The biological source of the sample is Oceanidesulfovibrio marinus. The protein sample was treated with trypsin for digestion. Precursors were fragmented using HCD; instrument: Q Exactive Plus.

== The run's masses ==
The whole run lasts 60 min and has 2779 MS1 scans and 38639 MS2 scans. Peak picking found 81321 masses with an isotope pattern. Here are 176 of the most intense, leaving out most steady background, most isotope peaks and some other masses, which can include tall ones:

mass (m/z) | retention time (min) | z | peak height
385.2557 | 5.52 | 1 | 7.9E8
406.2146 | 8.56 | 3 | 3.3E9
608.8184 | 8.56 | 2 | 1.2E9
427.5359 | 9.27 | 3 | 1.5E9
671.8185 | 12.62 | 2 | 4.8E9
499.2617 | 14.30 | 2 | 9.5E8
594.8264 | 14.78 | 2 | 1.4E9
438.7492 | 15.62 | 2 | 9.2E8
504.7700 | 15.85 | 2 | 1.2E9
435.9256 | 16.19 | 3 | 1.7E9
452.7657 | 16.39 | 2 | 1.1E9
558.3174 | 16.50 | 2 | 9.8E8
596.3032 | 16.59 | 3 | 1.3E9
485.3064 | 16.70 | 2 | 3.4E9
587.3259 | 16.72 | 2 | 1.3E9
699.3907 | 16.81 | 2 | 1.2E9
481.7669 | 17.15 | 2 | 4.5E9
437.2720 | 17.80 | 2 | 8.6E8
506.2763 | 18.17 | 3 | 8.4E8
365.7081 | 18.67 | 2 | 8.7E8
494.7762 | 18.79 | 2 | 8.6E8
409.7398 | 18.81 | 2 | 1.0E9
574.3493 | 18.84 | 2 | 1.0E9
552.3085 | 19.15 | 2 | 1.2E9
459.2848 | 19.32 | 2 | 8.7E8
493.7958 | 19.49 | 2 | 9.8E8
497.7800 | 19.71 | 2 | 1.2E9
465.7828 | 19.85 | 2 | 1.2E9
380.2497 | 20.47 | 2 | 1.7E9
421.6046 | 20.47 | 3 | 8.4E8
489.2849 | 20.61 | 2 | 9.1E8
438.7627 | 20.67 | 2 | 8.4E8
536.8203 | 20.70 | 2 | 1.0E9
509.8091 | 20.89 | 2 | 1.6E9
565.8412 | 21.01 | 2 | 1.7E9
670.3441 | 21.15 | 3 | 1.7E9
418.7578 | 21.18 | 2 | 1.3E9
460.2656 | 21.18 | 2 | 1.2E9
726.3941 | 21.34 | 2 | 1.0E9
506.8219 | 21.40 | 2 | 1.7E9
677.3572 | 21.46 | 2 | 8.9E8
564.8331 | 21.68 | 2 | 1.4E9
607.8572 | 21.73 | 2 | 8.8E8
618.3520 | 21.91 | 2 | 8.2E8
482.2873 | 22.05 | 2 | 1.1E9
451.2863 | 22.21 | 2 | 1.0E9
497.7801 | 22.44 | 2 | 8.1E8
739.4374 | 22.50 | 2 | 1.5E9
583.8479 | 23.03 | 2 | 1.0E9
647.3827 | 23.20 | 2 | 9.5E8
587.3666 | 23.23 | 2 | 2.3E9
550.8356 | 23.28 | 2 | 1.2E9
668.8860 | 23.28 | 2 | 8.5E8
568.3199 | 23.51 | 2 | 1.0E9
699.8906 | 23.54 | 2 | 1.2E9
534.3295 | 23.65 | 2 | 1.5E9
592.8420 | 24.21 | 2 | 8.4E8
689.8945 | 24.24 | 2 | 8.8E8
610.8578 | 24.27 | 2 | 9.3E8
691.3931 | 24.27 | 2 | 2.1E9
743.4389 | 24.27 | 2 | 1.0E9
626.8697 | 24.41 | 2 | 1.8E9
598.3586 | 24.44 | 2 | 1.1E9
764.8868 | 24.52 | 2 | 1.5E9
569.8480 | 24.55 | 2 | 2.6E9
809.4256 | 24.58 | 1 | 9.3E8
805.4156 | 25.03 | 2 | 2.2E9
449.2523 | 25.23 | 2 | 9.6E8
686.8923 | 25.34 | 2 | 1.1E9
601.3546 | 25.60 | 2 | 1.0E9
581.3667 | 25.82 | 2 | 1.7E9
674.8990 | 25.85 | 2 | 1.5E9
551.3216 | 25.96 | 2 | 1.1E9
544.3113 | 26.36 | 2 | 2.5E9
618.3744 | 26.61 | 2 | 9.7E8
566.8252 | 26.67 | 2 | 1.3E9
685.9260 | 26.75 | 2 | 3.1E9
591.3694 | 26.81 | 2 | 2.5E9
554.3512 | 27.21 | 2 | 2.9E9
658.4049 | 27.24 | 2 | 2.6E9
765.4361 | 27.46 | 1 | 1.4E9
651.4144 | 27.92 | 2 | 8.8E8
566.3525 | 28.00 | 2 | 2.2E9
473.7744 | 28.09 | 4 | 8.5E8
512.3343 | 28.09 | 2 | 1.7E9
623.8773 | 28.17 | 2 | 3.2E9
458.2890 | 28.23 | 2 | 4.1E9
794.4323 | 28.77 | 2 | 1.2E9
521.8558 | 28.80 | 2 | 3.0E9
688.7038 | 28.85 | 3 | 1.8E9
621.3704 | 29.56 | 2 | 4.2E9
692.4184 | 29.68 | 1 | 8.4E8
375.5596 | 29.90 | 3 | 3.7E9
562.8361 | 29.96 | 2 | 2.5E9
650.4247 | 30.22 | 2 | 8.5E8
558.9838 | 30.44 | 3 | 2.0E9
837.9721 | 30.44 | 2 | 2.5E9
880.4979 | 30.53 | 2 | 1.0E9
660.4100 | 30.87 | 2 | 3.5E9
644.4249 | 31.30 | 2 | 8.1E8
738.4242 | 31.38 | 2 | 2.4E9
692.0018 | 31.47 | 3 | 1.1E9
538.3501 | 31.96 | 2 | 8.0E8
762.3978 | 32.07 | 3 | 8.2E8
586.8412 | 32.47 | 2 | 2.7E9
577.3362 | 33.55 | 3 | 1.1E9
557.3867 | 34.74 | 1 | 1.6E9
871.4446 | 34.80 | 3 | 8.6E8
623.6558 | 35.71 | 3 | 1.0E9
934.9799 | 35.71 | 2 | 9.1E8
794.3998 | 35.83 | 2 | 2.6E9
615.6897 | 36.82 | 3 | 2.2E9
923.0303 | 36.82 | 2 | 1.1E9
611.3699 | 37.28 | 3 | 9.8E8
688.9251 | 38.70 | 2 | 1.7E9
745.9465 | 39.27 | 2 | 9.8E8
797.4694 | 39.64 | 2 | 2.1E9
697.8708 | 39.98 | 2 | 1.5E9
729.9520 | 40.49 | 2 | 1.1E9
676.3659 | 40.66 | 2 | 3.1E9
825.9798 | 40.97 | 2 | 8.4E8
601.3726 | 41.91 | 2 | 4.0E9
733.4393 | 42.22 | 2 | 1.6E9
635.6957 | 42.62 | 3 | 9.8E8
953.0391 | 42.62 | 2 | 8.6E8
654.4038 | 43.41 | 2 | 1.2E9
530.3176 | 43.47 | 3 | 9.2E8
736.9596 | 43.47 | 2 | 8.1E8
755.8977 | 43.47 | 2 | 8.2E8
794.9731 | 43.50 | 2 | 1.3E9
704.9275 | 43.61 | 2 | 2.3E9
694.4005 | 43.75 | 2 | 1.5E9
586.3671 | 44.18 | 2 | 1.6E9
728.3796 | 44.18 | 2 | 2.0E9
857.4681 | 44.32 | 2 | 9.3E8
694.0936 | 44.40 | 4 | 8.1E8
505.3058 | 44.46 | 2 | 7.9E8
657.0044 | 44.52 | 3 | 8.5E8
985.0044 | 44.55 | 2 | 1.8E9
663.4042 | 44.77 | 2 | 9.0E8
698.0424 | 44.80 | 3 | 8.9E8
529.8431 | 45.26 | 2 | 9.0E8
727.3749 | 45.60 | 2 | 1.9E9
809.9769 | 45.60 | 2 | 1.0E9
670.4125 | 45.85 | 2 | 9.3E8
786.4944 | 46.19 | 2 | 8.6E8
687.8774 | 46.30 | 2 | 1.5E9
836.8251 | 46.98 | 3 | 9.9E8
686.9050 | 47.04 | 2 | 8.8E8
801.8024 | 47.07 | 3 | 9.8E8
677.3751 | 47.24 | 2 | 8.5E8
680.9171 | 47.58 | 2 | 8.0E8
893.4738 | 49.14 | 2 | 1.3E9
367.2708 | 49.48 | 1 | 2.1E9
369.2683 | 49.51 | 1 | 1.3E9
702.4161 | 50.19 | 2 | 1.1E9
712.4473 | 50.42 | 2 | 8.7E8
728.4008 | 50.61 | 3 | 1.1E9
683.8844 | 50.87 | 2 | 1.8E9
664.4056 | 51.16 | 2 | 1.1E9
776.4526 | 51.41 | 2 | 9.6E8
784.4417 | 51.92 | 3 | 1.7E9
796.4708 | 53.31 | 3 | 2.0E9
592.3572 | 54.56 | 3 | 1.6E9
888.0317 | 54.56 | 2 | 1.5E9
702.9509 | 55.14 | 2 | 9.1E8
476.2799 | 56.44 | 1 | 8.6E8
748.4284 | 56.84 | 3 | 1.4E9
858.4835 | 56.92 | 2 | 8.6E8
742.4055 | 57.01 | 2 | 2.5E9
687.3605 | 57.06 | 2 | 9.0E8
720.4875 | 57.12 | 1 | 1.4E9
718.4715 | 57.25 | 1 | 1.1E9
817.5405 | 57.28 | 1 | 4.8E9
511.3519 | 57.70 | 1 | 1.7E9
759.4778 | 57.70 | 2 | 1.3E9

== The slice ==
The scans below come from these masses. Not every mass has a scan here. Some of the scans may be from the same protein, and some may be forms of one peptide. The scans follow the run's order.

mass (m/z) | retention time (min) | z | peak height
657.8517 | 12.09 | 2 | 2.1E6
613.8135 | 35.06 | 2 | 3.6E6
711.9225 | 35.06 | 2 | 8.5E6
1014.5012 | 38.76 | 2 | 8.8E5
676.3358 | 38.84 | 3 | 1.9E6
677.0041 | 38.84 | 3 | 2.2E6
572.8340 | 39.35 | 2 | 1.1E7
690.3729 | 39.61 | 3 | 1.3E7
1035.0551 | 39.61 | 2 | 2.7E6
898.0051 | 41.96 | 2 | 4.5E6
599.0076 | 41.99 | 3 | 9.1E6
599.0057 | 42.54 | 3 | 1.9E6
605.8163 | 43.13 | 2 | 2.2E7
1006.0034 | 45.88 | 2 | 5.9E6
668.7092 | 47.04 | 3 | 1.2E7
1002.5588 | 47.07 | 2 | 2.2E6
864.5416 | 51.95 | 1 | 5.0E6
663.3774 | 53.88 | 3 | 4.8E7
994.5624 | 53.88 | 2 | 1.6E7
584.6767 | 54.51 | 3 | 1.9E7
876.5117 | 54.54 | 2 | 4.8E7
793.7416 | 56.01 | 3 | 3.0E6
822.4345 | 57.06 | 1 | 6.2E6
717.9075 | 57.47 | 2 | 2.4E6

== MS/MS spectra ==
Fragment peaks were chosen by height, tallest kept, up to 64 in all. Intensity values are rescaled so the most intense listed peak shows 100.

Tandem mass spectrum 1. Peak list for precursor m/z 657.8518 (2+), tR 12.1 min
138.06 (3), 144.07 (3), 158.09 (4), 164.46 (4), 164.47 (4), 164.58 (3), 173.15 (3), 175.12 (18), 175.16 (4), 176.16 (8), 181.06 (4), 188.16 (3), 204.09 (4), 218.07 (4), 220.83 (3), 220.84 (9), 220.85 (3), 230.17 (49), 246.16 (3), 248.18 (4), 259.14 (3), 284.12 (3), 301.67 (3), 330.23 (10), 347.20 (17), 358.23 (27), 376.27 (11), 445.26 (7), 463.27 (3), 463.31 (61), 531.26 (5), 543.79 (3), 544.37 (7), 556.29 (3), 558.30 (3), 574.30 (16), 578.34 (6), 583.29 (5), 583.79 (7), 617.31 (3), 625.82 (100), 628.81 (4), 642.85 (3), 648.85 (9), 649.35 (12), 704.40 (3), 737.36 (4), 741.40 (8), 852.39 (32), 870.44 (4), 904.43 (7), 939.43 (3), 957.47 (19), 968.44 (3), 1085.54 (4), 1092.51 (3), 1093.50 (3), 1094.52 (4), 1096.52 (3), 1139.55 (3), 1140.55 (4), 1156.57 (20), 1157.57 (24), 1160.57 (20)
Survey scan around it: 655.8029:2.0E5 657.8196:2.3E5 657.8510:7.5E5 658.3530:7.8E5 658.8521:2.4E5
First choice: [TMT6plex]-QSEYDSK[TMT6plex]
Probability correct: 0.99
Protein: Peptide chain release factor 2 (prfB, A0A6P1ZCF1)
Peak annotations: 230.17 = cleaved tag, 330.23 = a1, 358.23 = b1, 376.27 = y1, 445.26 = b2, 463.31 = y2, 556.29 = b3-H2O, 574.30 = b3, 578.34 = y3, 737.36 = b4, 741.40 = y4, 852.39 = b5, 870.44 = y5, 939.43 = b6, 957.47 = y6

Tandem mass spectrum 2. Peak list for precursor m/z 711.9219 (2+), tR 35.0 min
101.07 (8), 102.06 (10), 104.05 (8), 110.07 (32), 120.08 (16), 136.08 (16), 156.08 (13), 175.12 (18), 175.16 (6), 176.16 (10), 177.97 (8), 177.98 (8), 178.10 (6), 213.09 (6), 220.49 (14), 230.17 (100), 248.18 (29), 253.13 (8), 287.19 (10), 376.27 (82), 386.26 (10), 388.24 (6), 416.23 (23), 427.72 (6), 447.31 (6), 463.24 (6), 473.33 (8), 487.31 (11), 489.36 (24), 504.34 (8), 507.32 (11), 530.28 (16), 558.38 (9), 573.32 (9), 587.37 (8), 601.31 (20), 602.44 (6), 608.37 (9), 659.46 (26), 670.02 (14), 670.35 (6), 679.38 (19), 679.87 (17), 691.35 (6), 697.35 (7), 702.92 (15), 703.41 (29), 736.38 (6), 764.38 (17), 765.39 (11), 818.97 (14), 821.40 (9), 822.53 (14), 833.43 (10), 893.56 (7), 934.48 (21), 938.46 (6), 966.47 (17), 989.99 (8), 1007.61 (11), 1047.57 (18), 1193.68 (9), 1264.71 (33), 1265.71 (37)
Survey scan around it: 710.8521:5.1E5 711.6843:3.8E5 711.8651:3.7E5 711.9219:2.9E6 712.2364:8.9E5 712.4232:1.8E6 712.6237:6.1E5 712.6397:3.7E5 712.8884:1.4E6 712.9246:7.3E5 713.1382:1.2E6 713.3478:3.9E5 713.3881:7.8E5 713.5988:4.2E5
First choice: [TMT6plex]-GENAYGLLK[TMT6plex]
Probability correct: 0.99
Protein: Peptide chain release factor 2 (prfB, A0A6P1ZCF1)
Peak annotations: 102.06 = immonium E, 136.08 = immonium Y, 230.17 = cleaved tag, 287.19 = b1, 376.27 = y1, 388.24 = a2, 416.23 = b2, 489.36 = y2, 530.28 = b3, 573.32 = a4, 601.31 = b4, 602.44 = y3, 659.46 = y4, 702.92 = parent-H2O²⁺, 703.41 = parent-NH3²⁺, 736.38 = a5, 764.38 = b5, 821.40 = b6, 822.53 = y5, 893.56 = y6, 934.48 = b7, 1007.61 = y7, 1047.57 = b8

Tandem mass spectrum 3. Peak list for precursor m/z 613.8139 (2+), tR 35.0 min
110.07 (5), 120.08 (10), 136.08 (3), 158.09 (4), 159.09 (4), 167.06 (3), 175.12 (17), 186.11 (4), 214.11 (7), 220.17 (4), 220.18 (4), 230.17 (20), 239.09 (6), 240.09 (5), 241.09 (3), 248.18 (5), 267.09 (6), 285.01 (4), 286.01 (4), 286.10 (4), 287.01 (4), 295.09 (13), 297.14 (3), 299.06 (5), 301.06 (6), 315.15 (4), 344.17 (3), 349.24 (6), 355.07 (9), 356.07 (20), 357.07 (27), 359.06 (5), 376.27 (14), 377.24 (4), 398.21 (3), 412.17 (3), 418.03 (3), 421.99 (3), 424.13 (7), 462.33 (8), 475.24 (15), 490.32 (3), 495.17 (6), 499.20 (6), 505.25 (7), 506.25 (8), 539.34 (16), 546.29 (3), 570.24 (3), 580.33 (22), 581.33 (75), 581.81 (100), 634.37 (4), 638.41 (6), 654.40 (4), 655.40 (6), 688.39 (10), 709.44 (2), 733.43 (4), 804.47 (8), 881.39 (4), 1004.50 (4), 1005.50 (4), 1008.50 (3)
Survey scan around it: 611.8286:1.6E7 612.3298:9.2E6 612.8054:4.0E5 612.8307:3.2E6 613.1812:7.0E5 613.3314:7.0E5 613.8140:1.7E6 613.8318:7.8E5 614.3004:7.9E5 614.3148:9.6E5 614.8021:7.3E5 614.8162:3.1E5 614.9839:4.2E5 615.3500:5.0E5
First choice: [TMT6plex]-FIM[Oxidation]DNWR
Probability correct: 0.90
Protein: RNA polymerase sigma factor (DQK91_07275, A0A6P1ZM13)
Peak annotations: 120.08 = immonium F, 158.09 = y1-NH3, 159.09 = immonium W, 175.12 = y1, 230.17 = cleaved tag, 344.17 = y2-NH3, 349.24 = a1, 377.24 = b1, 462.33 = a2, 475.24 = y3, 490.32 = b2, 581.81 = parent-CH4SO²⁺, 688.39 = b4-CH4SO

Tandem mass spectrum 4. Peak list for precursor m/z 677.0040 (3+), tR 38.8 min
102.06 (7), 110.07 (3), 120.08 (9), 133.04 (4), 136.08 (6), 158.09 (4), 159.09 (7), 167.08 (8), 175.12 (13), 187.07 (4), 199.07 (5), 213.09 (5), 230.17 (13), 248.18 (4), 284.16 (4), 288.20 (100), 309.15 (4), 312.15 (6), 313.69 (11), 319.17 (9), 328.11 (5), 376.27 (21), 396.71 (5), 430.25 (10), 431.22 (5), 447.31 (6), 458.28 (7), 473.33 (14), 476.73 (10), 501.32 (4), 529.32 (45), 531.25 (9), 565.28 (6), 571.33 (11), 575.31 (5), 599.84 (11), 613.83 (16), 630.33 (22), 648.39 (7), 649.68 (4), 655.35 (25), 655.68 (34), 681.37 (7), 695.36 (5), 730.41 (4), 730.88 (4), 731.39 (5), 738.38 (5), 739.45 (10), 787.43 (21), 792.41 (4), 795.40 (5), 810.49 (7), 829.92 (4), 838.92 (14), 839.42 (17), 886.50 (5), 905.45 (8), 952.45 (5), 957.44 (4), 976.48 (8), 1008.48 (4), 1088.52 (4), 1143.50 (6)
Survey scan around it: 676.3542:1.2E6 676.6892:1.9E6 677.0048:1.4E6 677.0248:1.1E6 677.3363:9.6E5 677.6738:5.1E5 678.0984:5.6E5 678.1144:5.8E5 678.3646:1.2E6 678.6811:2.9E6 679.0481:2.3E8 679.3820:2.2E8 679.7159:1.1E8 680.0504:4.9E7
First choice: [TMT6plex]-STM[Oxidation]LNC[Carbamidomethyl]VAGGFLPDSGR isolated at M+2
Probability correct: 0.90
Protein: ABC transporter ATP-binding protein (DQK91_20675, A0A6P1ZA87)
Peak annotations: 120.08 = immonium F, 133.04 = immonium C(cam), 158.09 = y1-NH3, 175.12 = y1, 230.17 = cleaved tag, 319.17 = y3, 531.25 = y5, 565.28 = b3, 792.41 = b5, 905.45 = y9, 952.45 = b6, 976.48 = y10

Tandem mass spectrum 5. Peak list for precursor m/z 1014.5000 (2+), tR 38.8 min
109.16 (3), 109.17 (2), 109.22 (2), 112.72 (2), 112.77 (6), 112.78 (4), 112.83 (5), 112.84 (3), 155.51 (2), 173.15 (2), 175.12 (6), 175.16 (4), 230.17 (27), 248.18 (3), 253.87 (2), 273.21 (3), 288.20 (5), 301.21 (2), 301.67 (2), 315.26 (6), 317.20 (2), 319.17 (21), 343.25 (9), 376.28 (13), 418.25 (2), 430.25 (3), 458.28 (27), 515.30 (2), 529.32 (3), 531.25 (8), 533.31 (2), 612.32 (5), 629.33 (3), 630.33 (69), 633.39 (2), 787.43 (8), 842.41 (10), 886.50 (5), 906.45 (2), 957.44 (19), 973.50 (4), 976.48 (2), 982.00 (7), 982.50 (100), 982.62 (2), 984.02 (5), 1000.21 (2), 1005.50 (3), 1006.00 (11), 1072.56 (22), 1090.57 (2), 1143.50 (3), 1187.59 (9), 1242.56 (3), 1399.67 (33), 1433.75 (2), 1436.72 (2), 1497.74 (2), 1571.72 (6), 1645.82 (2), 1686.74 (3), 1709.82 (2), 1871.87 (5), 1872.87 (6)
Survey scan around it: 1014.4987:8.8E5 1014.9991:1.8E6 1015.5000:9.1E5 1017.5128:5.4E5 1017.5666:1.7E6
First choice: [TMT6plex]-STM[Oxidation]LNC[Carbamidomethyl]VAGGFLPDSGR isolated at M+1
Probability correct: 0.60
Protein: ABC transporter ATP-binding protein (DQK91_20675, A0A6P1ZA87), if the peptide is right
Peak annotations: 175.12 = y1, 230.17 = cleaved tag, 317.20 = b1, 319.17 = y3, 418.25 = b2, 531.25 = y5, 976.48 = y10, 982.00 = parent-CH4SO²⁺, 982.50 = parent-CH4SO²⁺ isotope

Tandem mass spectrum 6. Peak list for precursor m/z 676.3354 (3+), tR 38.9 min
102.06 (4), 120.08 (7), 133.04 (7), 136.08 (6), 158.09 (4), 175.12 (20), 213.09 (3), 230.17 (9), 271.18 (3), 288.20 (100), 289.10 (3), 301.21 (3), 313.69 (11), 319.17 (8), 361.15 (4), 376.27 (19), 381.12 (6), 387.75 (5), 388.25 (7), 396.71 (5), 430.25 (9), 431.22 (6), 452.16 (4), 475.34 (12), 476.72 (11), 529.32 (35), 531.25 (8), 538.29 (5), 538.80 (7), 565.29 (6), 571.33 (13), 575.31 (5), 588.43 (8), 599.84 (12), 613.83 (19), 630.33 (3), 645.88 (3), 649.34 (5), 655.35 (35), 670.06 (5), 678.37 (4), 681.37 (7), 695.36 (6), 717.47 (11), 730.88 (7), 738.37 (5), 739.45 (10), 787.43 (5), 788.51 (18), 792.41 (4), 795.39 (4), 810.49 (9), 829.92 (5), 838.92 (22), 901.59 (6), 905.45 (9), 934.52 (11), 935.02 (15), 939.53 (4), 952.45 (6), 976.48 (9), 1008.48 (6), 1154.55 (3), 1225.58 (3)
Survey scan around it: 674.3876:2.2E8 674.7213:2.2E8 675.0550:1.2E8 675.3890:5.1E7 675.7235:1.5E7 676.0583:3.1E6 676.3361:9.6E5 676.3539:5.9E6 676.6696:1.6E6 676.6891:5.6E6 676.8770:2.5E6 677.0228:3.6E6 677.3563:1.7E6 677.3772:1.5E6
First choice: [TMT6plex]-STM[Oxidation]LNC[Carbamidomethyl]VAGGFLPDSGR
Probability correct: 0.90
Protein: ABC transporter ATP-binding protein (DQK91_20675, A0A6P1ZA87)
Peak annotations: 120.08 = immonium F, 133.04 = immonium C(cam), 158.09 = y1-NH3, 175.12 = y1, 230.17 = cleaved tag, 319.17 = y3, 531.25 = y5, 565.29 = b3, 678.37 = b4, 792.41 = b5, 905.45 = y9, 952.45 = b6, 976.48 = y10

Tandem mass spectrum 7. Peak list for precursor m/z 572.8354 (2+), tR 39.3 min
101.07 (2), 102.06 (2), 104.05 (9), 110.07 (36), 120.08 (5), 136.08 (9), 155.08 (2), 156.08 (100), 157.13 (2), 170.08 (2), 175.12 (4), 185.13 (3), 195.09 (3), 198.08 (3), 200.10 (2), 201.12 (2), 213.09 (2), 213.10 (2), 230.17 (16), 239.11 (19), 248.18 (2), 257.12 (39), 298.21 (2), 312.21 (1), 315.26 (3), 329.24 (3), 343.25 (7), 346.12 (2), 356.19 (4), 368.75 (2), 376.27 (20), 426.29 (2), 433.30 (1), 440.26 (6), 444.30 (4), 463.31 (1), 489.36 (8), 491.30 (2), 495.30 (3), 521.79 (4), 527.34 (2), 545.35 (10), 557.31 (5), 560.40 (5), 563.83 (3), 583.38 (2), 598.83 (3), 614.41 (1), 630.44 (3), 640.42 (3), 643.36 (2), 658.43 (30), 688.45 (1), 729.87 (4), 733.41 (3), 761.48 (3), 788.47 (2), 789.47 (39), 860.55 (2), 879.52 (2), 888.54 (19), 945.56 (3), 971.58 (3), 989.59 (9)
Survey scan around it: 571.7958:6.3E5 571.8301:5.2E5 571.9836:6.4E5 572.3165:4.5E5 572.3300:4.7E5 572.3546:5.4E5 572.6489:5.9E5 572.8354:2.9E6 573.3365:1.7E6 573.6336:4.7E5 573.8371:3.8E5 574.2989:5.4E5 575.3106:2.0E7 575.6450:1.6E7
First choice: [TMT6plex]-LTTLMVTH
Probability correct: 0.99
Protein: ABC transporter ATP-binding protein (DQK91_20675, A0A6P1ZA87)
Peak annotations: 104.05 = immonium M, 110.07 = immonium H, 156.08 = y1, 201.12 = int(VT), 230.17 = cleaved tag, 239.11 = y2-H2O, 257.12 = y2, 315.26 = a1, 343.25 = b1, 356.19 = y3, 426.29 = b2-H2O, 444.30 = b2, 527.34 = b3-H2O, 545.35 = b3, 563.83 = parent-H2O²⁺, 630.44 = a4, 640.42 = b4-H2O, 658.43 = b4, 761.48 = a5, 789.47 = b5, 860.55 = a6, 888.54 = b6, 971.58 = b7-H2O, 989.59 = b7

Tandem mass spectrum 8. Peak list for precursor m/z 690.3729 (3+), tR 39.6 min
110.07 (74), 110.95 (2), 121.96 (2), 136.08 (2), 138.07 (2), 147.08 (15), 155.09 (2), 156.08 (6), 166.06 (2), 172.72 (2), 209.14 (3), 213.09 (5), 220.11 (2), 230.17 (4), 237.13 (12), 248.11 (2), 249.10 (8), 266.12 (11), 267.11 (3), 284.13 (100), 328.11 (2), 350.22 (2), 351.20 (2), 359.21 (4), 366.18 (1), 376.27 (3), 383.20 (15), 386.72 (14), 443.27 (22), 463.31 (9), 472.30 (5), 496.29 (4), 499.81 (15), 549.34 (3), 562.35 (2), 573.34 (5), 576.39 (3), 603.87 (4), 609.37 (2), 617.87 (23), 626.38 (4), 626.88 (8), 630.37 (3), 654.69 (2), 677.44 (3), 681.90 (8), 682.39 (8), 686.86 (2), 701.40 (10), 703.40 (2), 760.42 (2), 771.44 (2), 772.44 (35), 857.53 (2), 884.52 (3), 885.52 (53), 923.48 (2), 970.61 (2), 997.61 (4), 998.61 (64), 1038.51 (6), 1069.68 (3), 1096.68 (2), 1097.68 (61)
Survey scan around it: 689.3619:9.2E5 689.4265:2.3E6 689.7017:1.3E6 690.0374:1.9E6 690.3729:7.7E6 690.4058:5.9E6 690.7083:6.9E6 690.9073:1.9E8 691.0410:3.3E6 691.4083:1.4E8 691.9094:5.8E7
First choice: [TMT6plex]-LQTMGYDPDAATLSK[TMT6plex]
Probability correct: 0.90
Protein: RNA polymerase sigma factor (DQK91_07275, A0A6P1ZM13)
Peak annotations: 136.08 = immonium Y, 230.17 = cleaved tag, 376.27 = y1, 463.31 = y2, 576.39 = y3, 677.44 = y4, 703.40 = b4, 760.42 = b5, 923.48 = b6, 1038.51 = b7

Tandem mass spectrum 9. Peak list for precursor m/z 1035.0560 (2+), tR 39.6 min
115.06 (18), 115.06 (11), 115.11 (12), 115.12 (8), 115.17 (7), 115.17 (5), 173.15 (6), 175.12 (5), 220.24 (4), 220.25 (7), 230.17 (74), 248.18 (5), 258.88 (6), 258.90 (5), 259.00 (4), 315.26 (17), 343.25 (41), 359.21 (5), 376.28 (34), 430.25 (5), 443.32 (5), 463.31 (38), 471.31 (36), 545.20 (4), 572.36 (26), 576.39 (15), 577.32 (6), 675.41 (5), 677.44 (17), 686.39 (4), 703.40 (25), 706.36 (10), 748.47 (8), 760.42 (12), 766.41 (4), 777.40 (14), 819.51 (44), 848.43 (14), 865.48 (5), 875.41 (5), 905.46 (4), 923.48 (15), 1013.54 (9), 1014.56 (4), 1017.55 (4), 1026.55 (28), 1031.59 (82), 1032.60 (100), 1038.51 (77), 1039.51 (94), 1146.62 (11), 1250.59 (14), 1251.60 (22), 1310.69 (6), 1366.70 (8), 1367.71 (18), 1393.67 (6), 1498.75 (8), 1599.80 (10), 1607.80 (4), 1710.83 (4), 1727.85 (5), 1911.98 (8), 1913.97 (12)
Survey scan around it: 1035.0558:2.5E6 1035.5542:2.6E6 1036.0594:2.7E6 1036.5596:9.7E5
The same neutral mass as scan 8, in a different charge state and at about the same time. The peaks in common include scan 8's b4, b5, b6, b7, y1, y2, y3 and y4.
First choice: [TMT6plex]-LQTMGYDPDAATLSK[TMT6plex]
Probability correct: 0.99
Protein: RNA polymerase sigma factor (DQK91_07275, A0A6P1ZM13)
Peak annotations: 230.17 = cleaved tag, 315.26 = a1, 343.25 = b1, 376.28 = y1, 443.32 = a2, 463.31 = y2, 471.31 = b2, 572.36 = b3, 576.39 = y3, 675.41 = a4, 677.44 = y4, 703.40 = b4, 748.47 = y5, 760.42 = b5, 819.51 = y6, 923.48 = b6, 1014.56 = y8-NH3, 1031.59 = y8, 1032.60 = y8 isotope, 1038.51 = b7, 1039.51 = b7 isotope, 1146.62 = y9, 1250.59 = b9, 1366.70 = y11

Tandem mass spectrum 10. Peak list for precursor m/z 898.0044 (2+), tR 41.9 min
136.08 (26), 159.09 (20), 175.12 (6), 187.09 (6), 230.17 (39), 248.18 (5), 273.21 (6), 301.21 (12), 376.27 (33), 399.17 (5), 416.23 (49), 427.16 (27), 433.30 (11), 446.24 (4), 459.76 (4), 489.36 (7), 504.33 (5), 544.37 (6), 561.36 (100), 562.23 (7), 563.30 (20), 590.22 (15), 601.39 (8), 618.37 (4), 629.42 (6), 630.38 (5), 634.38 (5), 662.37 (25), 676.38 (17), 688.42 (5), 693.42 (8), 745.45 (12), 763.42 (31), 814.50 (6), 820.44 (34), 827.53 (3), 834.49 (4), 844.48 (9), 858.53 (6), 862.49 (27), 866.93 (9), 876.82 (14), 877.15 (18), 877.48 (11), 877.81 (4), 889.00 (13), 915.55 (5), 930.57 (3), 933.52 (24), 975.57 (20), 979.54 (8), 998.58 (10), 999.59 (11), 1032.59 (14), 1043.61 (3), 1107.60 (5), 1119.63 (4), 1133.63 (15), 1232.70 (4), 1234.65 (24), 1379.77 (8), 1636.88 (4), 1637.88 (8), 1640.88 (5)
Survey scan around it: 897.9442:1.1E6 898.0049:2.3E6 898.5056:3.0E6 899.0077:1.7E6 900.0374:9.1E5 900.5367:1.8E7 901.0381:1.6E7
First choice: [TMT6plex]-ADFVTVIGSN[Deamidated]GAGK[TMT6plex]
Probability correct: 0.99
Protein: ABC transporter ATP-binding protein (DQK91_20675, A0A6P1ZA87)
Peak annotations: 230.17 = cleaved tag, 273.21 = a1, 301.21 = b1, 376.27 = y1, 416.23 = b2, 433.30 = y2, 504.33 = y3, 561.36 = y4, 563.30 = b3, 634.38 = a4, 662.37 = b4, 676.38 = y5, 763.42 = b5, 820.44 = y7, 834.49 = a6, 844.48 = b6-H2O, 862.49 = b6, 889.00 = parent-H2O²⁺, 933.52 = y8, 975.57 = b7, 1032.59 = b8, 1119.63 = b9, 1133.63 = y10, 1232.70 = y11, 1234.65 = b10, 1379.77 = y12

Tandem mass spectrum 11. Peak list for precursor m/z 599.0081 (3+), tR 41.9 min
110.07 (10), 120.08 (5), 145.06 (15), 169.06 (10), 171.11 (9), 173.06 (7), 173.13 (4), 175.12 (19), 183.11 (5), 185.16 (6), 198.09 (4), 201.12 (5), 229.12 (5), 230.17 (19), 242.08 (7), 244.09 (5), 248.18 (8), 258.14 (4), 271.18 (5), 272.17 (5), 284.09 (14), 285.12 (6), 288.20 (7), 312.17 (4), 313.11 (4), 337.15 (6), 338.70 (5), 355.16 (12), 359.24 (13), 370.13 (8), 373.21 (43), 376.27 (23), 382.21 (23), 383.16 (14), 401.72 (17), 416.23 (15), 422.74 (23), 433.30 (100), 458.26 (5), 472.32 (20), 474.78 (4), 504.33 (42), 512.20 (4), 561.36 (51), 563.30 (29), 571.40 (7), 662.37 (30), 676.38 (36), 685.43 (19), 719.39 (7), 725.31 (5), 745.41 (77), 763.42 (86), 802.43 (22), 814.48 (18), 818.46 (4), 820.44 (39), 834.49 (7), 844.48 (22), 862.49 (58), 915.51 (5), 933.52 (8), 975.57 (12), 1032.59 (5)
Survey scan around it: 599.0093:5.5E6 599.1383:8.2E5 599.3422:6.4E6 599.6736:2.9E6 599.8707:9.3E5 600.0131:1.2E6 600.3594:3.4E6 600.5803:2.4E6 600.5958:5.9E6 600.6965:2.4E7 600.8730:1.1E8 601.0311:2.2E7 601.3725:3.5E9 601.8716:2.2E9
Same neutral mass and time as scan 10, whose b7, b8, y2, y3, y4, y5, y7 and y8 are here too. So it is probably the same peptide, although on its own this scan gives no match.
First choice: no reliable match

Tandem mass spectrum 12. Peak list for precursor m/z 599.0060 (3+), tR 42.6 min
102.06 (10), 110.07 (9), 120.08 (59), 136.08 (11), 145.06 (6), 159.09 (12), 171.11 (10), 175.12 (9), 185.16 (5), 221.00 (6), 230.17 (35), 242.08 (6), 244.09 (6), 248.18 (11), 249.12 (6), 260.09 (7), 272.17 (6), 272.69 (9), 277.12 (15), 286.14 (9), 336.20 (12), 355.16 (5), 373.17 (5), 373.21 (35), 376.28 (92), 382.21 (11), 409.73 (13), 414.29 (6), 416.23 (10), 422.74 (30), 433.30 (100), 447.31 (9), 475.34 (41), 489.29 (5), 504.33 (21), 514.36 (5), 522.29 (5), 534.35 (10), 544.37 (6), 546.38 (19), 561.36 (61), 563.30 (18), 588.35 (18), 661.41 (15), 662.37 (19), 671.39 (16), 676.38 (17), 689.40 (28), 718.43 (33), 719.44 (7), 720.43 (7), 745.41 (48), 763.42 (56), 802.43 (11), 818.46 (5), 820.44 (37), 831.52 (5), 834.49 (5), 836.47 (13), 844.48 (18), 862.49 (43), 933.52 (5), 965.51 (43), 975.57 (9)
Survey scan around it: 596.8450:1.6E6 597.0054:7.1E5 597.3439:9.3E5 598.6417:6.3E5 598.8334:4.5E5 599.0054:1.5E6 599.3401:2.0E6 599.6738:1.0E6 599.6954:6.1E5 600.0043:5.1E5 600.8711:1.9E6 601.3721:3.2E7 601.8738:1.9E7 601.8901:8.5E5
First choice: [TMT6plex]-ADFVTVIGSN[Deamidated]GAGK[TMT6plex]
Probability correct: 0.35
Protein: ABC transporter ATP-binding protein (DQK91_20675, A0A6P1ZA87), if the peptide is right
Peak annotations: 120.08 = immonium F, 145.06 = int(GS), 171.11 = int(IG), 230.17 = cleaved tag, 242.08 = int(GSN[Deamidated]-H2O), 244.09 = int(N[Deamidated]GA), 260.09 = int(GSN[Deamidated]), 373.17 = int(IGSN[Deamidated]), 373.21 = y6-H2O²⁺, 376.28 = y1, 382.21 = y6²⁺, 416.23 = b2, 433.30 = y2, 504.33 = y3, 561.36 = y4, 563.30 = b3, 662.37 = b4, 676.38 = y5, 745.41 = b5-H2O, 763.42 = b5, 802.43 = y7-H2O, 820.44 = y7, 834.49 = a6, 844.48 = b6-H2O, 862.49 = b6, 933.52 = y8, 975.57 = b7

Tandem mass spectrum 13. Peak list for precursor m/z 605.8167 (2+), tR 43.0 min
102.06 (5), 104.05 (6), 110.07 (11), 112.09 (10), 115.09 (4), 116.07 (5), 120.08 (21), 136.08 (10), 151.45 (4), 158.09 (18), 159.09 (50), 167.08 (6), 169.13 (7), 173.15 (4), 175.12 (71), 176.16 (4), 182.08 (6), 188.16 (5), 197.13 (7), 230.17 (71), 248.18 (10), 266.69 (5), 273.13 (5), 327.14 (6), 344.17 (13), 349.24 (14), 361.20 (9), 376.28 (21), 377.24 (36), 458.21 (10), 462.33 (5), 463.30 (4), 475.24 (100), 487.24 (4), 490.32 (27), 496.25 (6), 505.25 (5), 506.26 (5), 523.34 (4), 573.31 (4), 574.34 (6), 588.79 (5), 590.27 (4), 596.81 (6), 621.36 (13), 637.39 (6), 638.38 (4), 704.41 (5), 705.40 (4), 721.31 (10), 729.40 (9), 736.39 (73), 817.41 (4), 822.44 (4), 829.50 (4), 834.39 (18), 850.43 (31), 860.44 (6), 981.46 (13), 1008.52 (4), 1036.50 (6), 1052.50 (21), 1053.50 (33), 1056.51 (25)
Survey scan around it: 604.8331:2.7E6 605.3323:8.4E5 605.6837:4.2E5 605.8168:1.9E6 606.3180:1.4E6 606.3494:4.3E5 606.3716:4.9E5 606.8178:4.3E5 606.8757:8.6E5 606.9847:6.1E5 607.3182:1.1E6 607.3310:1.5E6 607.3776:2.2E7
Relative to scan 3, this peptide measures about 15.99 Da lighter. Shared peaks include scan 3's b1, b2, y1 and y3.
First choice: [TMT6plex]-FIMDNWR
Probability correct: 0.99
Protein: RNA polymerase sigma factor (DQK91_07275, A0A6P1ZM13)
Peak annotations: 104.05 = immonium M, 112.09 = immonium R-NH3, 120.08 = immonium F, 158.09 = y1-NH3, 159.09 = immonium W, 175.12 = y1, 230.17 = cleaved tag, 344.17 = y2-NH3, 349.24 = a1, 361.20 = y2, 377.24 = b1, 458.21 = y3-NH3, 462.33 = a2, 475.24 = y3, 490.32 = b2, 590.27 = y4, 596.81 = parent-H2O²⁺, 621.36 = b3, 721.31 = y5, 736.39 = b4, 822.44 = a5, 834.39 = y6, 850.43 = b5, 1008.52 = a6, 1036.50 = b6

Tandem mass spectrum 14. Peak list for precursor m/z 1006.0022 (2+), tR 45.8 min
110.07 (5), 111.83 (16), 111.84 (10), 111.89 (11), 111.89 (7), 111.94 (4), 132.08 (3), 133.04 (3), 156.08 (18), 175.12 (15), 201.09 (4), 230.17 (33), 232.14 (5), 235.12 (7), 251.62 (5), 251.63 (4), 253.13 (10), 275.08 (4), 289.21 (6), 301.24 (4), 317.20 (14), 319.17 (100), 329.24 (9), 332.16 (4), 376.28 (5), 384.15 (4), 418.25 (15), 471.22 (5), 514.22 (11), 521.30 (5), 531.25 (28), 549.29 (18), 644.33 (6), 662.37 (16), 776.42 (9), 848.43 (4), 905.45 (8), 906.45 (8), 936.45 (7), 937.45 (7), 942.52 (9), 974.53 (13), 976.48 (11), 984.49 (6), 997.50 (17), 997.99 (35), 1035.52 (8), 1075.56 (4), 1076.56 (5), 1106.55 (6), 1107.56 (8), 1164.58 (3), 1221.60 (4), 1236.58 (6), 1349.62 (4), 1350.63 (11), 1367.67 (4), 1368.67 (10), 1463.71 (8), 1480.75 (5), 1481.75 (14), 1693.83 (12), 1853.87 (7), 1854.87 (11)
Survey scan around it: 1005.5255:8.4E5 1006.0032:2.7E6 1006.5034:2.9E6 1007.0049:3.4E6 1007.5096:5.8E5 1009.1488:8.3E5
Compared with scan 6, this peptide measures about 15.99 Da lighter. Shared peaks include scan 6's y1, y3, y5, y9 and y10. Moved by the same mass: that scan's b3 to 549.29, b4 to 662.37, b5 to 776.42, b6 to 936.45.
First choice: [TMT6plex]-STMLNC[Carbamidomethyl]VAGGFLPDSGR
Probability correct: 0.99
Protein: ABC transporter ATP-binding protein (DQK91_20675, A0A6P1ZA87)
Peak annotations: 133.04 = immonium C(cam), 175.12 = y1, 230.17 = cleaved tag, 232.14 = y2, 275.08 = int(NC[Carbamidomethyl]), 289.21 = a1, 317.20 = b1, 319.17 = y3, 418.25 = b2, 514.22 = y5-NH3, 521.30 = a3, 531.25 = y5, 549.29 = b3, 644.33 = y6, 662.37 = b4, 776.42 = b5, 848.43 = y8, 905.45 = y9, 906.45 = y9 isotope, 936.45 = b6, 937.45 = b6 isotope, 976.48 = y10, 1035.52 = b7, 1075.56 = y11, 1106.55 = b8, 1107.56 = b8 isotope, 1349.62 = y13, 1350.63 = b11-NH3, 1367.67 = b11, 1463.71 = b12-NH3, 1480.75 = b12

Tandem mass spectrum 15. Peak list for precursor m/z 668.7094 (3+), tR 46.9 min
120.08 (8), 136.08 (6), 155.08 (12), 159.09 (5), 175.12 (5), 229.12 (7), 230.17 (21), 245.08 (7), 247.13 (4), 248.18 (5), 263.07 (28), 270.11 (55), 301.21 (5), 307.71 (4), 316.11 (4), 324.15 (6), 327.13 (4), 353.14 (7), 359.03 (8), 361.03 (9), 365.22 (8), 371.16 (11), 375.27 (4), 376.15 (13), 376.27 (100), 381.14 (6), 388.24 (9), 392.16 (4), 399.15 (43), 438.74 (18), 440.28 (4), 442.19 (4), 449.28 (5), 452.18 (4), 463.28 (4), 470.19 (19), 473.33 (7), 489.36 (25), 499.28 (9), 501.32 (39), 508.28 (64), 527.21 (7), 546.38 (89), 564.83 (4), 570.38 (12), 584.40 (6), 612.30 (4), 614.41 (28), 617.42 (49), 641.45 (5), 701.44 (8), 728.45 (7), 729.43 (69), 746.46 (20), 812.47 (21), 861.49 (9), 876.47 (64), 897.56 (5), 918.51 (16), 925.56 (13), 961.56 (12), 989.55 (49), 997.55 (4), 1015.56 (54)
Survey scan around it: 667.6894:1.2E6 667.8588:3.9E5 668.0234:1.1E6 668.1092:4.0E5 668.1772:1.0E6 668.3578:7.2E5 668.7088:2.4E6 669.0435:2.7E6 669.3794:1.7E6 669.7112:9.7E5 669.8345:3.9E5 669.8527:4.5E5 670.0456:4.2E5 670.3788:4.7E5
First choice: [TMT6plex]-ASILDM[Oxidation]LPGDEAGIK[TMT6plex]
Probability correct: 0.99
Protein: Peptide chain release factor 2 (prfB, A0A6P1ZCF1)
Peak annotations: 155.08 = int(PG), 229.12 = int(LD), 230.17 = cleaved tag, 245.08 = int(DE), 263.07 = int(DM[Oxidation]), 270.11 = int(PGD), 301.21 = b1, 316.11 = int(DEA), 365.22 = y5-NH3²⁺, 376.15 = int(LDM[Oxidation]), 376.27 = y1, 388.24 = b2, 399.15 = int(PGDE), 470.19 = int(PGDEA), 473.33 = a3, 489.36 = y2, 499.28 = y8-H2O²⁺, 501.32 = b3, 508.28 = y8²⁺, 527.21 = int(PGDEAG), 546.38 = y3, 564.83 = y9²⁺, 614.41 = b4, 617.42 = y4, 701.44 = a5, 728.45 = y5-H2O, 729.43 = b5, 746.46 = y5, 812.47 = b6-CH4SO, 861.49 = y6, 876.47 = b6, 918.51 = y7, 925.56 = b7-CH4SO, 961.56 = a7, 989.55 = b7, 997.55 = y8-H2O, 1015.56 = y8

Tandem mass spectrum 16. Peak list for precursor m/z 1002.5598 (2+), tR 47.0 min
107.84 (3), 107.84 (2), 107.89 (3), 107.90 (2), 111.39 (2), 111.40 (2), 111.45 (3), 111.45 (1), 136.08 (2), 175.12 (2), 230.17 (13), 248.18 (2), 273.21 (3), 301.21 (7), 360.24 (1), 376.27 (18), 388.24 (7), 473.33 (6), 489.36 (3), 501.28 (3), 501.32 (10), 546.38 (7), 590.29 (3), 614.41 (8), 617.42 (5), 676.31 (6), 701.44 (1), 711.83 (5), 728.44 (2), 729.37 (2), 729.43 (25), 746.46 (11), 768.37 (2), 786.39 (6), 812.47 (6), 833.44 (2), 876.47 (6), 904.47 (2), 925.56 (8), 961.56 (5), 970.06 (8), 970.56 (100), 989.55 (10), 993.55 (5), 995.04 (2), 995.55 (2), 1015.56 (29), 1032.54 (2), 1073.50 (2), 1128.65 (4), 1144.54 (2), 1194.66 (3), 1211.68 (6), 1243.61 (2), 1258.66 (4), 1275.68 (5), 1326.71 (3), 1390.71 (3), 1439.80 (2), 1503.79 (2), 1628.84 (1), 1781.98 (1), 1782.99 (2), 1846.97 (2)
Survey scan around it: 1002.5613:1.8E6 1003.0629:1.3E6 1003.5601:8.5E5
The same neutral mass as scan 15, in a different charge state and at about the same time. Shared peaks include that scan's b6, b7, y1, y2, y3, y4, y5 and y8.
First choice: [TMT6plex]-ASILDM[Oxidation]LPGDEAGIK[TMT6plex]
Probability correct: 0.99
Protein: Peptide chain release factor 2 (prfB, A0A6P1ZCF1)
Peak annotations: 230.17 = cleaved tag, 273.21 = a1, 301.21 = b1, 360.24 = a2, 376.27 = y1, 388.24 = b2, 473.33 = a3, 489.36 = y2, 501.32 = b3, 546.38 = y3, 614.41 = b4, 617.42 = y4, 701.44 = a5, 728.44 = y5-H2O, 729.43 = b5, 746.46 = y5, 812.47 = b6-CH4SO, 876.47 = b6, 925.56 = b7-CH4SO, 961.56 = a7, 970.56 = parent-CH4SO²⁺, 989.55 = b7, 993.55 = parent-H2O²⁺, 1015.56 = y8, 1128.65 = y9, 1194.66 = b10-CH4SO, 1211.68 = y10-CH4SO, 1258.66 = b10, 1275.68 = y10, 1326.71 = y11-CH4SO, 1390.71 = y11, 1439.80 = y12-CH4SO, 1503.79 = y12, 1628.84 = b14

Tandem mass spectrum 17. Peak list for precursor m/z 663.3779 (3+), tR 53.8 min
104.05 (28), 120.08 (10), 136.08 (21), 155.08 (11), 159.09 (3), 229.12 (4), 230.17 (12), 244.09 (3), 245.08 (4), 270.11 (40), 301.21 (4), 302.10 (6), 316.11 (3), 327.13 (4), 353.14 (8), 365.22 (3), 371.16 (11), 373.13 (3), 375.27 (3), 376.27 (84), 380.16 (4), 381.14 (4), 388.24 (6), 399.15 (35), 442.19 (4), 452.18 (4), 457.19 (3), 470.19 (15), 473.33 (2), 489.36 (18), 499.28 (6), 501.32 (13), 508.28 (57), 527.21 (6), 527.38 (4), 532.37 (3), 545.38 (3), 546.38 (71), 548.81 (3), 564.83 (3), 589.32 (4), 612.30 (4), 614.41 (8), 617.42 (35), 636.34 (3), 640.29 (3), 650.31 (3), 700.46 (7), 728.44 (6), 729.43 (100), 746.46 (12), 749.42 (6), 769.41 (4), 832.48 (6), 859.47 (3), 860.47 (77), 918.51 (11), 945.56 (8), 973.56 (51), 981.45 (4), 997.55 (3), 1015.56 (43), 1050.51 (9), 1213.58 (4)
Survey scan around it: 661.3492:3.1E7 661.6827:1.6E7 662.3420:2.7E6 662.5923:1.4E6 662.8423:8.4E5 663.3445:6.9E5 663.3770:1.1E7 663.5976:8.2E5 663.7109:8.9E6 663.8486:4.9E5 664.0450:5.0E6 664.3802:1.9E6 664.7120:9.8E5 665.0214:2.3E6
Compared with scan 16, the neutral mass is about 15.99 Da lighter. The peaks in common include that scan's b4, b5, y1, y2, y3, y4, y5 and y8. Shifted by that mass: that scan's b6 to 860.47, b7 to 973.56.
First choice: [TMT6plex]-ASILDMLPGDEAGIK[TMT6plex]
Probability correct: 0.99
Protein: Peptide chain release factor 2 (prfB, A0A6P1ZCF1)
Peak annotations: 104.05 = immonium M, 155.08 = int(PG), 229.12 = int(LD), 230.17 = cleaved tag, 245.08 = int(DE), 270.11 = int(PGD), 301.21 = b1, 302.10 = int(GDE), 316.11 = int(DEA), 365.22 = y5-NH3²⁺, 373.13 = int(GDEA), 376.27 = y1, 388.24 = b2, 399.15 = int(PGDE), 470.19 = int(PGDEA), 473.33 = a3, 489.36 = y2, 499.28 = y8-H2O²⁺, 501.32 = b3, 508.28 = y8²⁺, 527.21 = int(PGDEAG), 546.38 = y3, 564.83 = y9²⁺, 614.41 = b4, 617.42 = y4, 729.43 = b5, 746.46 = y5, 832.48 = a6, 860.47 = b6, 918.51 = y7, 945.56 = a7, 973.56 = b7, 997.55 = y8-H2O, 1015.56 = y8

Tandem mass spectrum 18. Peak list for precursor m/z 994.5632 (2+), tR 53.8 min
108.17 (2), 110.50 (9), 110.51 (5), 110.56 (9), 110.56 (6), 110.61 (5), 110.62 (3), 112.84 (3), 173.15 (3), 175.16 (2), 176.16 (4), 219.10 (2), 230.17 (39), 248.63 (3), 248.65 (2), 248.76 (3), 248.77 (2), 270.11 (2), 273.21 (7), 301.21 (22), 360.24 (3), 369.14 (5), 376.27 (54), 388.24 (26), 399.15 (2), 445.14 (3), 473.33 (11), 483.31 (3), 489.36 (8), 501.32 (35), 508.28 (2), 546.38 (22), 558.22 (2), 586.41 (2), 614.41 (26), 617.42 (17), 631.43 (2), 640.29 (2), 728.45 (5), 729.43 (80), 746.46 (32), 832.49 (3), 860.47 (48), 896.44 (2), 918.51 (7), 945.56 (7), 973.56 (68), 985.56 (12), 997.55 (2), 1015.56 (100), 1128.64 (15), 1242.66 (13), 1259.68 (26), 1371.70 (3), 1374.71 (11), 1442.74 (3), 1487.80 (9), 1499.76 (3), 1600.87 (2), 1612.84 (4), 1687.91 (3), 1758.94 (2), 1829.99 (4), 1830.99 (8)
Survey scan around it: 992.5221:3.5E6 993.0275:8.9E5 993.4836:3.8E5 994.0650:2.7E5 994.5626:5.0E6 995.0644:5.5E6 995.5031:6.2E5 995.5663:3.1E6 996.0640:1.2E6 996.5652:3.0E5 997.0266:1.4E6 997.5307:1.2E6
The same neutral mass as scan 17, in a different charge state and at about the same time. Recurring here: scan 17's y1, y2, y3, y4, y5, y7, y8 and y8²⁺.
First choice: [TMT6plex]-ASILDMLPGDEAGIK[TMT6plex]
Probability correct: 0.99
Protein: Peptide chain release factor 2 (prfB, A0A6P1ZCF1)
Peak annotations: 230.17 = cleaved tag, 270.11 = int(PGD), 273.21 = a1, 301.21 = b1, 360.24 = a2, 376.27 = y1, 388.24 = b2, 399.15 = int(PGDE), 473.33 = a3, 483.31 = b3-H2O, 489.36 = y2, 501.32 = b3, 508.28 = y8²⁺, 546.38 = y3, 586.41 = a4, 614.41 = b4, 617.42 = y4, 728.45 = y5-H2O, 729.43 = b5, 746.46 = y5, 860.47 = b6, 918.51 = y7, 945.56 = a7, 973.56 = b7, 985.56 = parent-H2O²⁺, 997.55 = y8-H2O, 1015.56 = y8, 1128.64 = y9, 1242.66 = b10, 1259.68 = y10, 1371.70 = b11, 1374.71 = y11, 1442.74 = b12, 1487.80 = y12, 1499.76 = b13, 1600.87 = y13, 1612.84 = b14, 1687.91 = y14

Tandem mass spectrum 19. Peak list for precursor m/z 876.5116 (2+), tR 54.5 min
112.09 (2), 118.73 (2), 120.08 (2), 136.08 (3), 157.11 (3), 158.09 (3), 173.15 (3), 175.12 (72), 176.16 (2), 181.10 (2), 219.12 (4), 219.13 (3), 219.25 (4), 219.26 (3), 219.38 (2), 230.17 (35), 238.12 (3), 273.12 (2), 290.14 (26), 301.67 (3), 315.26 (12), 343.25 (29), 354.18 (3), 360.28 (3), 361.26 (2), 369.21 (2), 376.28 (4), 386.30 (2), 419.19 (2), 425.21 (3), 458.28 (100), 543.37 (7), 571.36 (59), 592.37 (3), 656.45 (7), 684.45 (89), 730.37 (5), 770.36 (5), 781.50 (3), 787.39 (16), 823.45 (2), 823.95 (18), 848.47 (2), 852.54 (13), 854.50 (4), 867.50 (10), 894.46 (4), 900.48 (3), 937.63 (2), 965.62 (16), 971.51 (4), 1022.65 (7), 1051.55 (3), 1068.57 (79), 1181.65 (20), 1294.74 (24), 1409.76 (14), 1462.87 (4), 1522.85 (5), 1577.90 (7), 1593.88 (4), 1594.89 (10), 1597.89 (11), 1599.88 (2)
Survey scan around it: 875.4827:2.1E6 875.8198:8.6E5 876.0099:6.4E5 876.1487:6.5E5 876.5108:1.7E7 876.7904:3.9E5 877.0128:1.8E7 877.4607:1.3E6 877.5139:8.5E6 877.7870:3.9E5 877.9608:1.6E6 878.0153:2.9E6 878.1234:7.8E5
First choice: [TMT6plex]-LDILPAIGPTIEDR
Probability correct: 0.99
Protein: RNA polymerase sigma factor (DQK91_07275, A0A6P1ZM13)
Peak annotations: 112.09 = immonium R-NH3, 157.11 = y1-H2O, 158.09 = y1-NH3, 175.12 = y1, 230.17 = cleaved tag, 273.12 = y2-NH3, 290.14 = y2, 315.26 = a1, 343.25 = b1, 369.21 = int(IGPT), 419.19 = y3, 458.28 = b2, 543.37 = a3, 571.36 = b3, 656.45 = a4, 684.45 = b4, 730.37 = y6, 770.36 = y7-NH3, 781.50 = b5, 787.39 = y7, 852.54 = b6, 867.50 = parent-H2O²⁺, 900.48 = y8, 937.63 = a7, 965.62 = b7, 971.51 = y9, 1022.65 = b8, 1051.55 = y10-NH3, 1068.57 = y10, 1181.65 = y11, 1294.74 = y12, 1409.76 = y13, 1462.87 = b12, 1577.90 = b13

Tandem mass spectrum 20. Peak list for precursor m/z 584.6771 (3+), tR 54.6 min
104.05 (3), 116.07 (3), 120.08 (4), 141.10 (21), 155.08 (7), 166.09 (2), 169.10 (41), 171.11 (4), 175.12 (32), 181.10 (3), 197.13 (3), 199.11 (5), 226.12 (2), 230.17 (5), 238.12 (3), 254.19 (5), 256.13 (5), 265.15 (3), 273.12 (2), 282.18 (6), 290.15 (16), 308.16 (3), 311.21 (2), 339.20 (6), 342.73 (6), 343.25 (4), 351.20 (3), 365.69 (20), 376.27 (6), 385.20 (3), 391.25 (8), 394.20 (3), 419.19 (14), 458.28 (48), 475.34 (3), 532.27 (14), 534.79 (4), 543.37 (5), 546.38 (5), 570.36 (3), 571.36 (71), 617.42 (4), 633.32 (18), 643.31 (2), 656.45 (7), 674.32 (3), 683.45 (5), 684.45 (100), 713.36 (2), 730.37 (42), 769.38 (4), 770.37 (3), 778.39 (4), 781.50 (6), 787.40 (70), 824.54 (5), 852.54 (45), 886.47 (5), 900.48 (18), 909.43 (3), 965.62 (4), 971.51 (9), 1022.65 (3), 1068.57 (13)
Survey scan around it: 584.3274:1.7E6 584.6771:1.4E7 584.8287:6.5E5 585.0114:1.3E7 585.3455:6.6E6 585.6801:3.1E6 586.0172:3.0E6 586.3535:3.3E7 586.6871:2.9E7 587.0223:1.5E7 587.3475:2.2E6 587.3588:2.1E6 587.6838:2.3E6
Same neutral mass as scan 19, in a different charge state and at about the same time. Recurring here: scan 19's y1, y2, y3, y6, y7, y8, y9 and y10.
First choice: [TMT6plex]-LDILPAIGPTIEDR
Probability correct: 0.99
Protein: RNA polymerase sigma factor (DQK91_07275, A0A6P1ZM13)
Peak annotations: 141.10 = int(PA-CO), 155.08 = int(GP), 169.10 = int(PA), 171.11 = int(IG), 175.12 = y1, 181.10 = int(PT-H2O), 199.11 = int(PT), 230.17 = cleaved tag, 238.12 = int(GPT-H2O), 256.13 = int(GPT), 273.12 = y2-NH3, 282.18 = int(LPA), 290.15 = y2, 308.16 = y5-H2O²⁺, 339.20 = int(PAIG), 343.25 = b1, 365.69 = y6²⁺, 385.20 = y7-H2O²⁺, 394.20 = y7²⁺, 419.19 = y3, 458.28 = b2, 532.27 = y4, 534.79 = y10²⁺, 543.37 = a3, 571.36 = b3, 633.32 = y5, 656.45 = a4, 684.45 = b4, 730.37 = y6, 769.38 = y7-H2O, 770.37 = y7-NH3, 781.50 = b5, 787.40 = y7, 824.54 = a6, 852.54 = b6, 900.48 = y8, 965.62 = b7, 971.51 = y9, 1022.65 = b8, 1068.57 = y10

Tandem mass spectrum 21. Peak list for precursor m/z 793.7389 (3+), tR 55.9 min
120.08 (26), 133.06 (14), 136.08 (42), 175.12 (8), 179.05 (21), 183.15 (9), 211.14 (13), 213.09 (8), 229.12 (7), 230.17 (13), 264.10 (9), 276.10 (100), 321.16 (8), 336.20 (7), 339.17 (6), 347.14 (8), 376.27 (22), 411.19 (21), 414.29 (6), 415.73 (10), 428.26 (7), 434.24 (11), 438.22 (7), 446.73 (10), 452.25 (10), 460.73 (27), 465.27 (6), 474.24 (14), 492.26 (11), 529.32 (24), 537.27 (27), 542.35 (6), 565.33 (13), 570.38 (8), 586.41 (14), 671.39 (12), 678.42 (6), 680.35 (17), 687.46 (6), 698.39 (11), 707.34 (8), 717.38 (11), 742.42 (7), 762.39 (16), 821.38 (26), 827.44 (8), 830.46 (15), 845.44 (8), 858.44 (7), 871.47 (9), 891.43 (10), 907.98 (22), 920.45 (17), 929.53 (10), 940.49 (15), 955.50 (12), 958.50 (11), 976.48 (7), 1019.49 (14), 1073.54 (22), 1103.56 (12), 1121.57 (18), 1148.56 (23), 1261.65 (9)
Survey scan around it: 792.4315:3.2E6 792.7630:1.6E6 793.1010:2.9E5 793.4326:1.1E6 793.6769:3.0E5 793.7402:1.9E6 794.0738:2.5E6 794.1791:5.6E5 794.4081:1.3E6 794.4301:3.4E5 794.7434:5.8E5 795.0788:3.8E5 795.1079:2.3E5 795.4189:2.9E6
First choice: [TMT6plex]-W[Dioxidation]MQNVLDLVQEGNVGLM[Oxidation]R
Probability correct: 0.75
Lower-ranked matches: [TMT6plex]-WM[Dioxidation]QNVLDLVQEGNVGLM[Oxidation]R [0.15]
Protein: RNA polymerase sigma factor (DQK91_07275, A0A6P1ZM13)
Peak annotations for the leading candidate: 175.12 = y1, 230.17 = cleaved tag, 428.26 = y4-CH4SO, 492.26 = y4, 698.39 = y7-CH4SO, 707.34 = b3, 762.39 = y7, 821.38 = b4, 827.44 = y8-CH4SO, 891.43 = y8, 920.45 = b5, 955.50 = y9-CH4SO, 1019.49 = y9, 1148.56 = b7, 1261.65 = b8

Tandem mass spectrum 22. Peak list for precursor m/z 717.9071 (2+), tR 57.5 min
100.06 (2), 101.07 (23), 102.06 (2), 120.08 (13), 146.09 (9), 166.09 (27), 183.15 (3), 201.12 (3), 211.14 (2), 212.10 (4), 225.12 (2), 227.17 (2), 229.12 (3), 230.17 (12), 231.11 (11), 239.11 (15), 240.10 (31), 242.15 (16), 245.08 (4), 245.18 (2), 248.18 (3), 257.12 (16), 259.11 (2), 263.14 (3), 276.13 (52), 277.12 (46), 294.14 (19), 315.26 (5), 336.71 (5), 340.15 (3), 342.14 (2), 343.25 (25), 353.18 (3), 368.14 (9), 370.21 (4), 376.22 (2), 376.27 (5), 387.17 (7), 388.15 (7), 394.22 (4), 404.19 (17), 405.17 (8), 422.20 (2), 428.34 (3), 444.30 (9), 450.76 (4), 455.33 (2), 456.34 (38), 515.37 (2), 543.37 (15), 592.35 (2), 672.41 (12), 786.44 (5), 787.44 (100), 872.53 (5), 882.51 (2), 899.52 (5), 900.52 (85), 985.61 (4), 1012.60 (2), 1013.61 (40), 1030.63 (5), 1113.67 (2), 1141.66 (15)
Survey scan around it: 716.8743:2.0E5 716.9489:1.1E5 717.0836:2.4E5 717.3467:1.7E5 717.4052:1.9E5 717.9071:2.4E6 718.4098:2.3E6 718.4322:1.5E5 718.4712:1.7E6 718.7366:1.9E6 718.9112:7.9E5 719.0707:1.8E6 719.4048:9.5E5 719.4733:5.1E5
First choice: [TMT6plex]-LTVEDLLQQF
Probability correct: 0.99
Protein: ABC transporter ATP-binding protein (DQK91_20675, A0A6P1ZA87)
Peak annotations: 101.07 = immonium Q, 102.06 = immonium E, 120.08 = immonium F, 166.09 = y1, 201.12 = int(TV), 227.17 = int(LL), 229.12 = int(VE), 230.17 = cleaved tag, 242.15 = int(LQ), 245.08 = int(ED), 257.12 = int(QQ), 276.13 = y2-H2O, 277.12 = y2-NH3, 294.14 = y2, 315.26 = a1, 343.25 = b1, 370.21 = int(LQQ), 404.19 = y3-H2O, 405.17 = y3-NH3, 422.20 = y3, 444.30 = b2, 515.37 = a3, 543.37 = b3, 672.41 = b4, 787.44 = b5, 872.53 = a6, 882.51 = b6-H2O, 900.52 = b6, 985.61 = a7, 1013.61 = b7, 1113.67 = a8, 1141.66 = b8

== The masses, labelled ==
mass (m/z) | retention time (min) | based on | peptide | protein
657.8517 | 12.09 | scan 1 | [TMT6plex]-QSEYDSK[TMT6plex] | prfB
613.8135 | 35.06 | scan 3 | [TMT6plex]-FIM[Oxidation]DNWR | RNA polymerase sigma factor (A0A6P1ZM13)
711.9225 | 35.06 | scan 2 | [TMT6plex]-GENAYGLLK[TMT6plex] | prfB
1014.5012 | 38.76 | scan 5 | [TMT6plex]-STM[Oxidation]LNC[Carbamidomethyl]VAGGFLPDSGR isolated at M+1 (uncertain) | ABC transporter ATP-binding protein (A0A6P1ZA87), if the peptide is right
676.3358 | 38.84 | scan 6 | [TMT6plex]-STM[Oxidation]LNC[Carbamidomethyl]VAGGFLPDSGR | ABC transporter ATP-binding protein (A0A6P1ZA87)
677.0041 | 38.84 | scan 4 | [TMT6plex]-STM[Oxidation]LNC[Carbamidomethyl]VAGGFLPDSGR isolated at M+2 | ABC transporter ATP-binding protein (A0A6P1ZA87)
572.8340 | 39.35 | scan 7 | [TMT6plex]-LTTLMVTH | ABC transporter ATP-binding protein (A0A6P1ZA87)
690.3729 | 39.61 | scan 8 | [TMT6plex]-LQTMGYDPDAATLSK[TMT6plex] | RNA polymerase sigma factor (A0A6P1ZM13)
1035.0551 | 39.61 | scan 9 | [TMT6plex]-LQTMGYDPDAATLSK[TMT6plex] | RNA polymerase sigma factor (A0A6P1ZM13)
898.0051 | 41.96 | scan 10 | [TMT6plex]-ADFVTVIGSN[Deamidated]GAGK[TMT6plex] | ABC transporter ATP-binding protein (A0A6P1ZA87)
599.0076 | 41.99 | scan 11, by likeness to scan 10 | [TMT6plex]-ADFVTVIGSN[Deamidated]GAGK[TMT6plex] | ABC transporter ATP-binding protein (A0A6P1ZA87)
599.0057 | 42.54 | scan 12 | [TMT6plex]-ADFVTVIGSN[Deamidated]GAGK[TMT6plex] (only a guess) | ABC transporter ATP-binding protein (A0A6P1ZA87), if the peptide is right
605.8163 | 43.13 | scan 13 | [TMT6plex]-FIMDNWR | RNA polymerase sigma factor (A0A6P1ZM13)
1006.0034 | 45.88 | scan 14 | [TMT6plex]-STMLNC[Carbamidomethyl]VAGGFLPDSGR | ABC transporter ATP-binding protein (A0A6P1ZA87)
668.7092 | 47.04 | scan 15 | [TMT6plex]-ASILDM[Oxidation]LPGDEAGIK[TMT6plex] | prfB
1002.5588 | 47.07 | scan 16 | [TMT6plex]-ASILDM[Oxidation]LPGDEAGIK[TMT6plex] | prfB
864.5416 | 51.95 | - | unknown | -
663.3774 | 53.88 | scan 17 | [TMT6plex]-ASILDMLPGDEAGIK[TMT6plex] | prfB
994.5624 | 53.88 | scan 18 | [TMT6plex]-ASILDMLPGDEAGIK[TMT6plex] | prfB
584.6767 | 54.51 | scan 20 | [TMT6plex]-LDILPAIGPTIEDR | RNA polymerase sigma factor (A0A6P1ZM13)
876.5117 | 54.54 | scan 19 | [TMT6plex]-LDILPAIGPTIEDR | RNA polymerase sigma factor (A0A6P1ZM13)
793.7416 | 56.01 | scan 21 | [TMT6plex]-W[Dioxidation]MQNVLDLVQEGNVGLM[Oxidation]R (site uncertain) | RNA polymerase sigma factor (A0A6P1ZM13)
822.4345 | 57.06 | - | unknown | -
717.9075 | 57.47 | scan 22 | [TMT6plex]-LTVEDLLQQF | ABC transporter ATP-binding protein (A0A6P1ZA87)

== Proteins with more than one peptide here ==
- Scans 1, 2, 15, 16, 17 and 18: 3 peptides of Peptide chain release factor 2 (prfB, A0A6P1ZCF1). These scans cover residues 163-177, 185-193 and 308-314 of its 371 residues.
- Scans 3, 8, 9, 13, 19, 20 and 21: 4 peptides of RNA polymerase sigma factor (DQK91_07275, A0A6P1ZM13). These scans cover residues 147-164, 192-198, 222-236 and 272-285 of its 371 residues.
- Scans 4, 6, 7, 10, 14 and 22: 4 peptides of ABC transporter ATP-binding protein (DQK91_20675, A0A6P1ZA87). These scans cover residues 32-62, 200-207 and 239-248 of its 264 residues. Scans 5 and 12 may belong here too.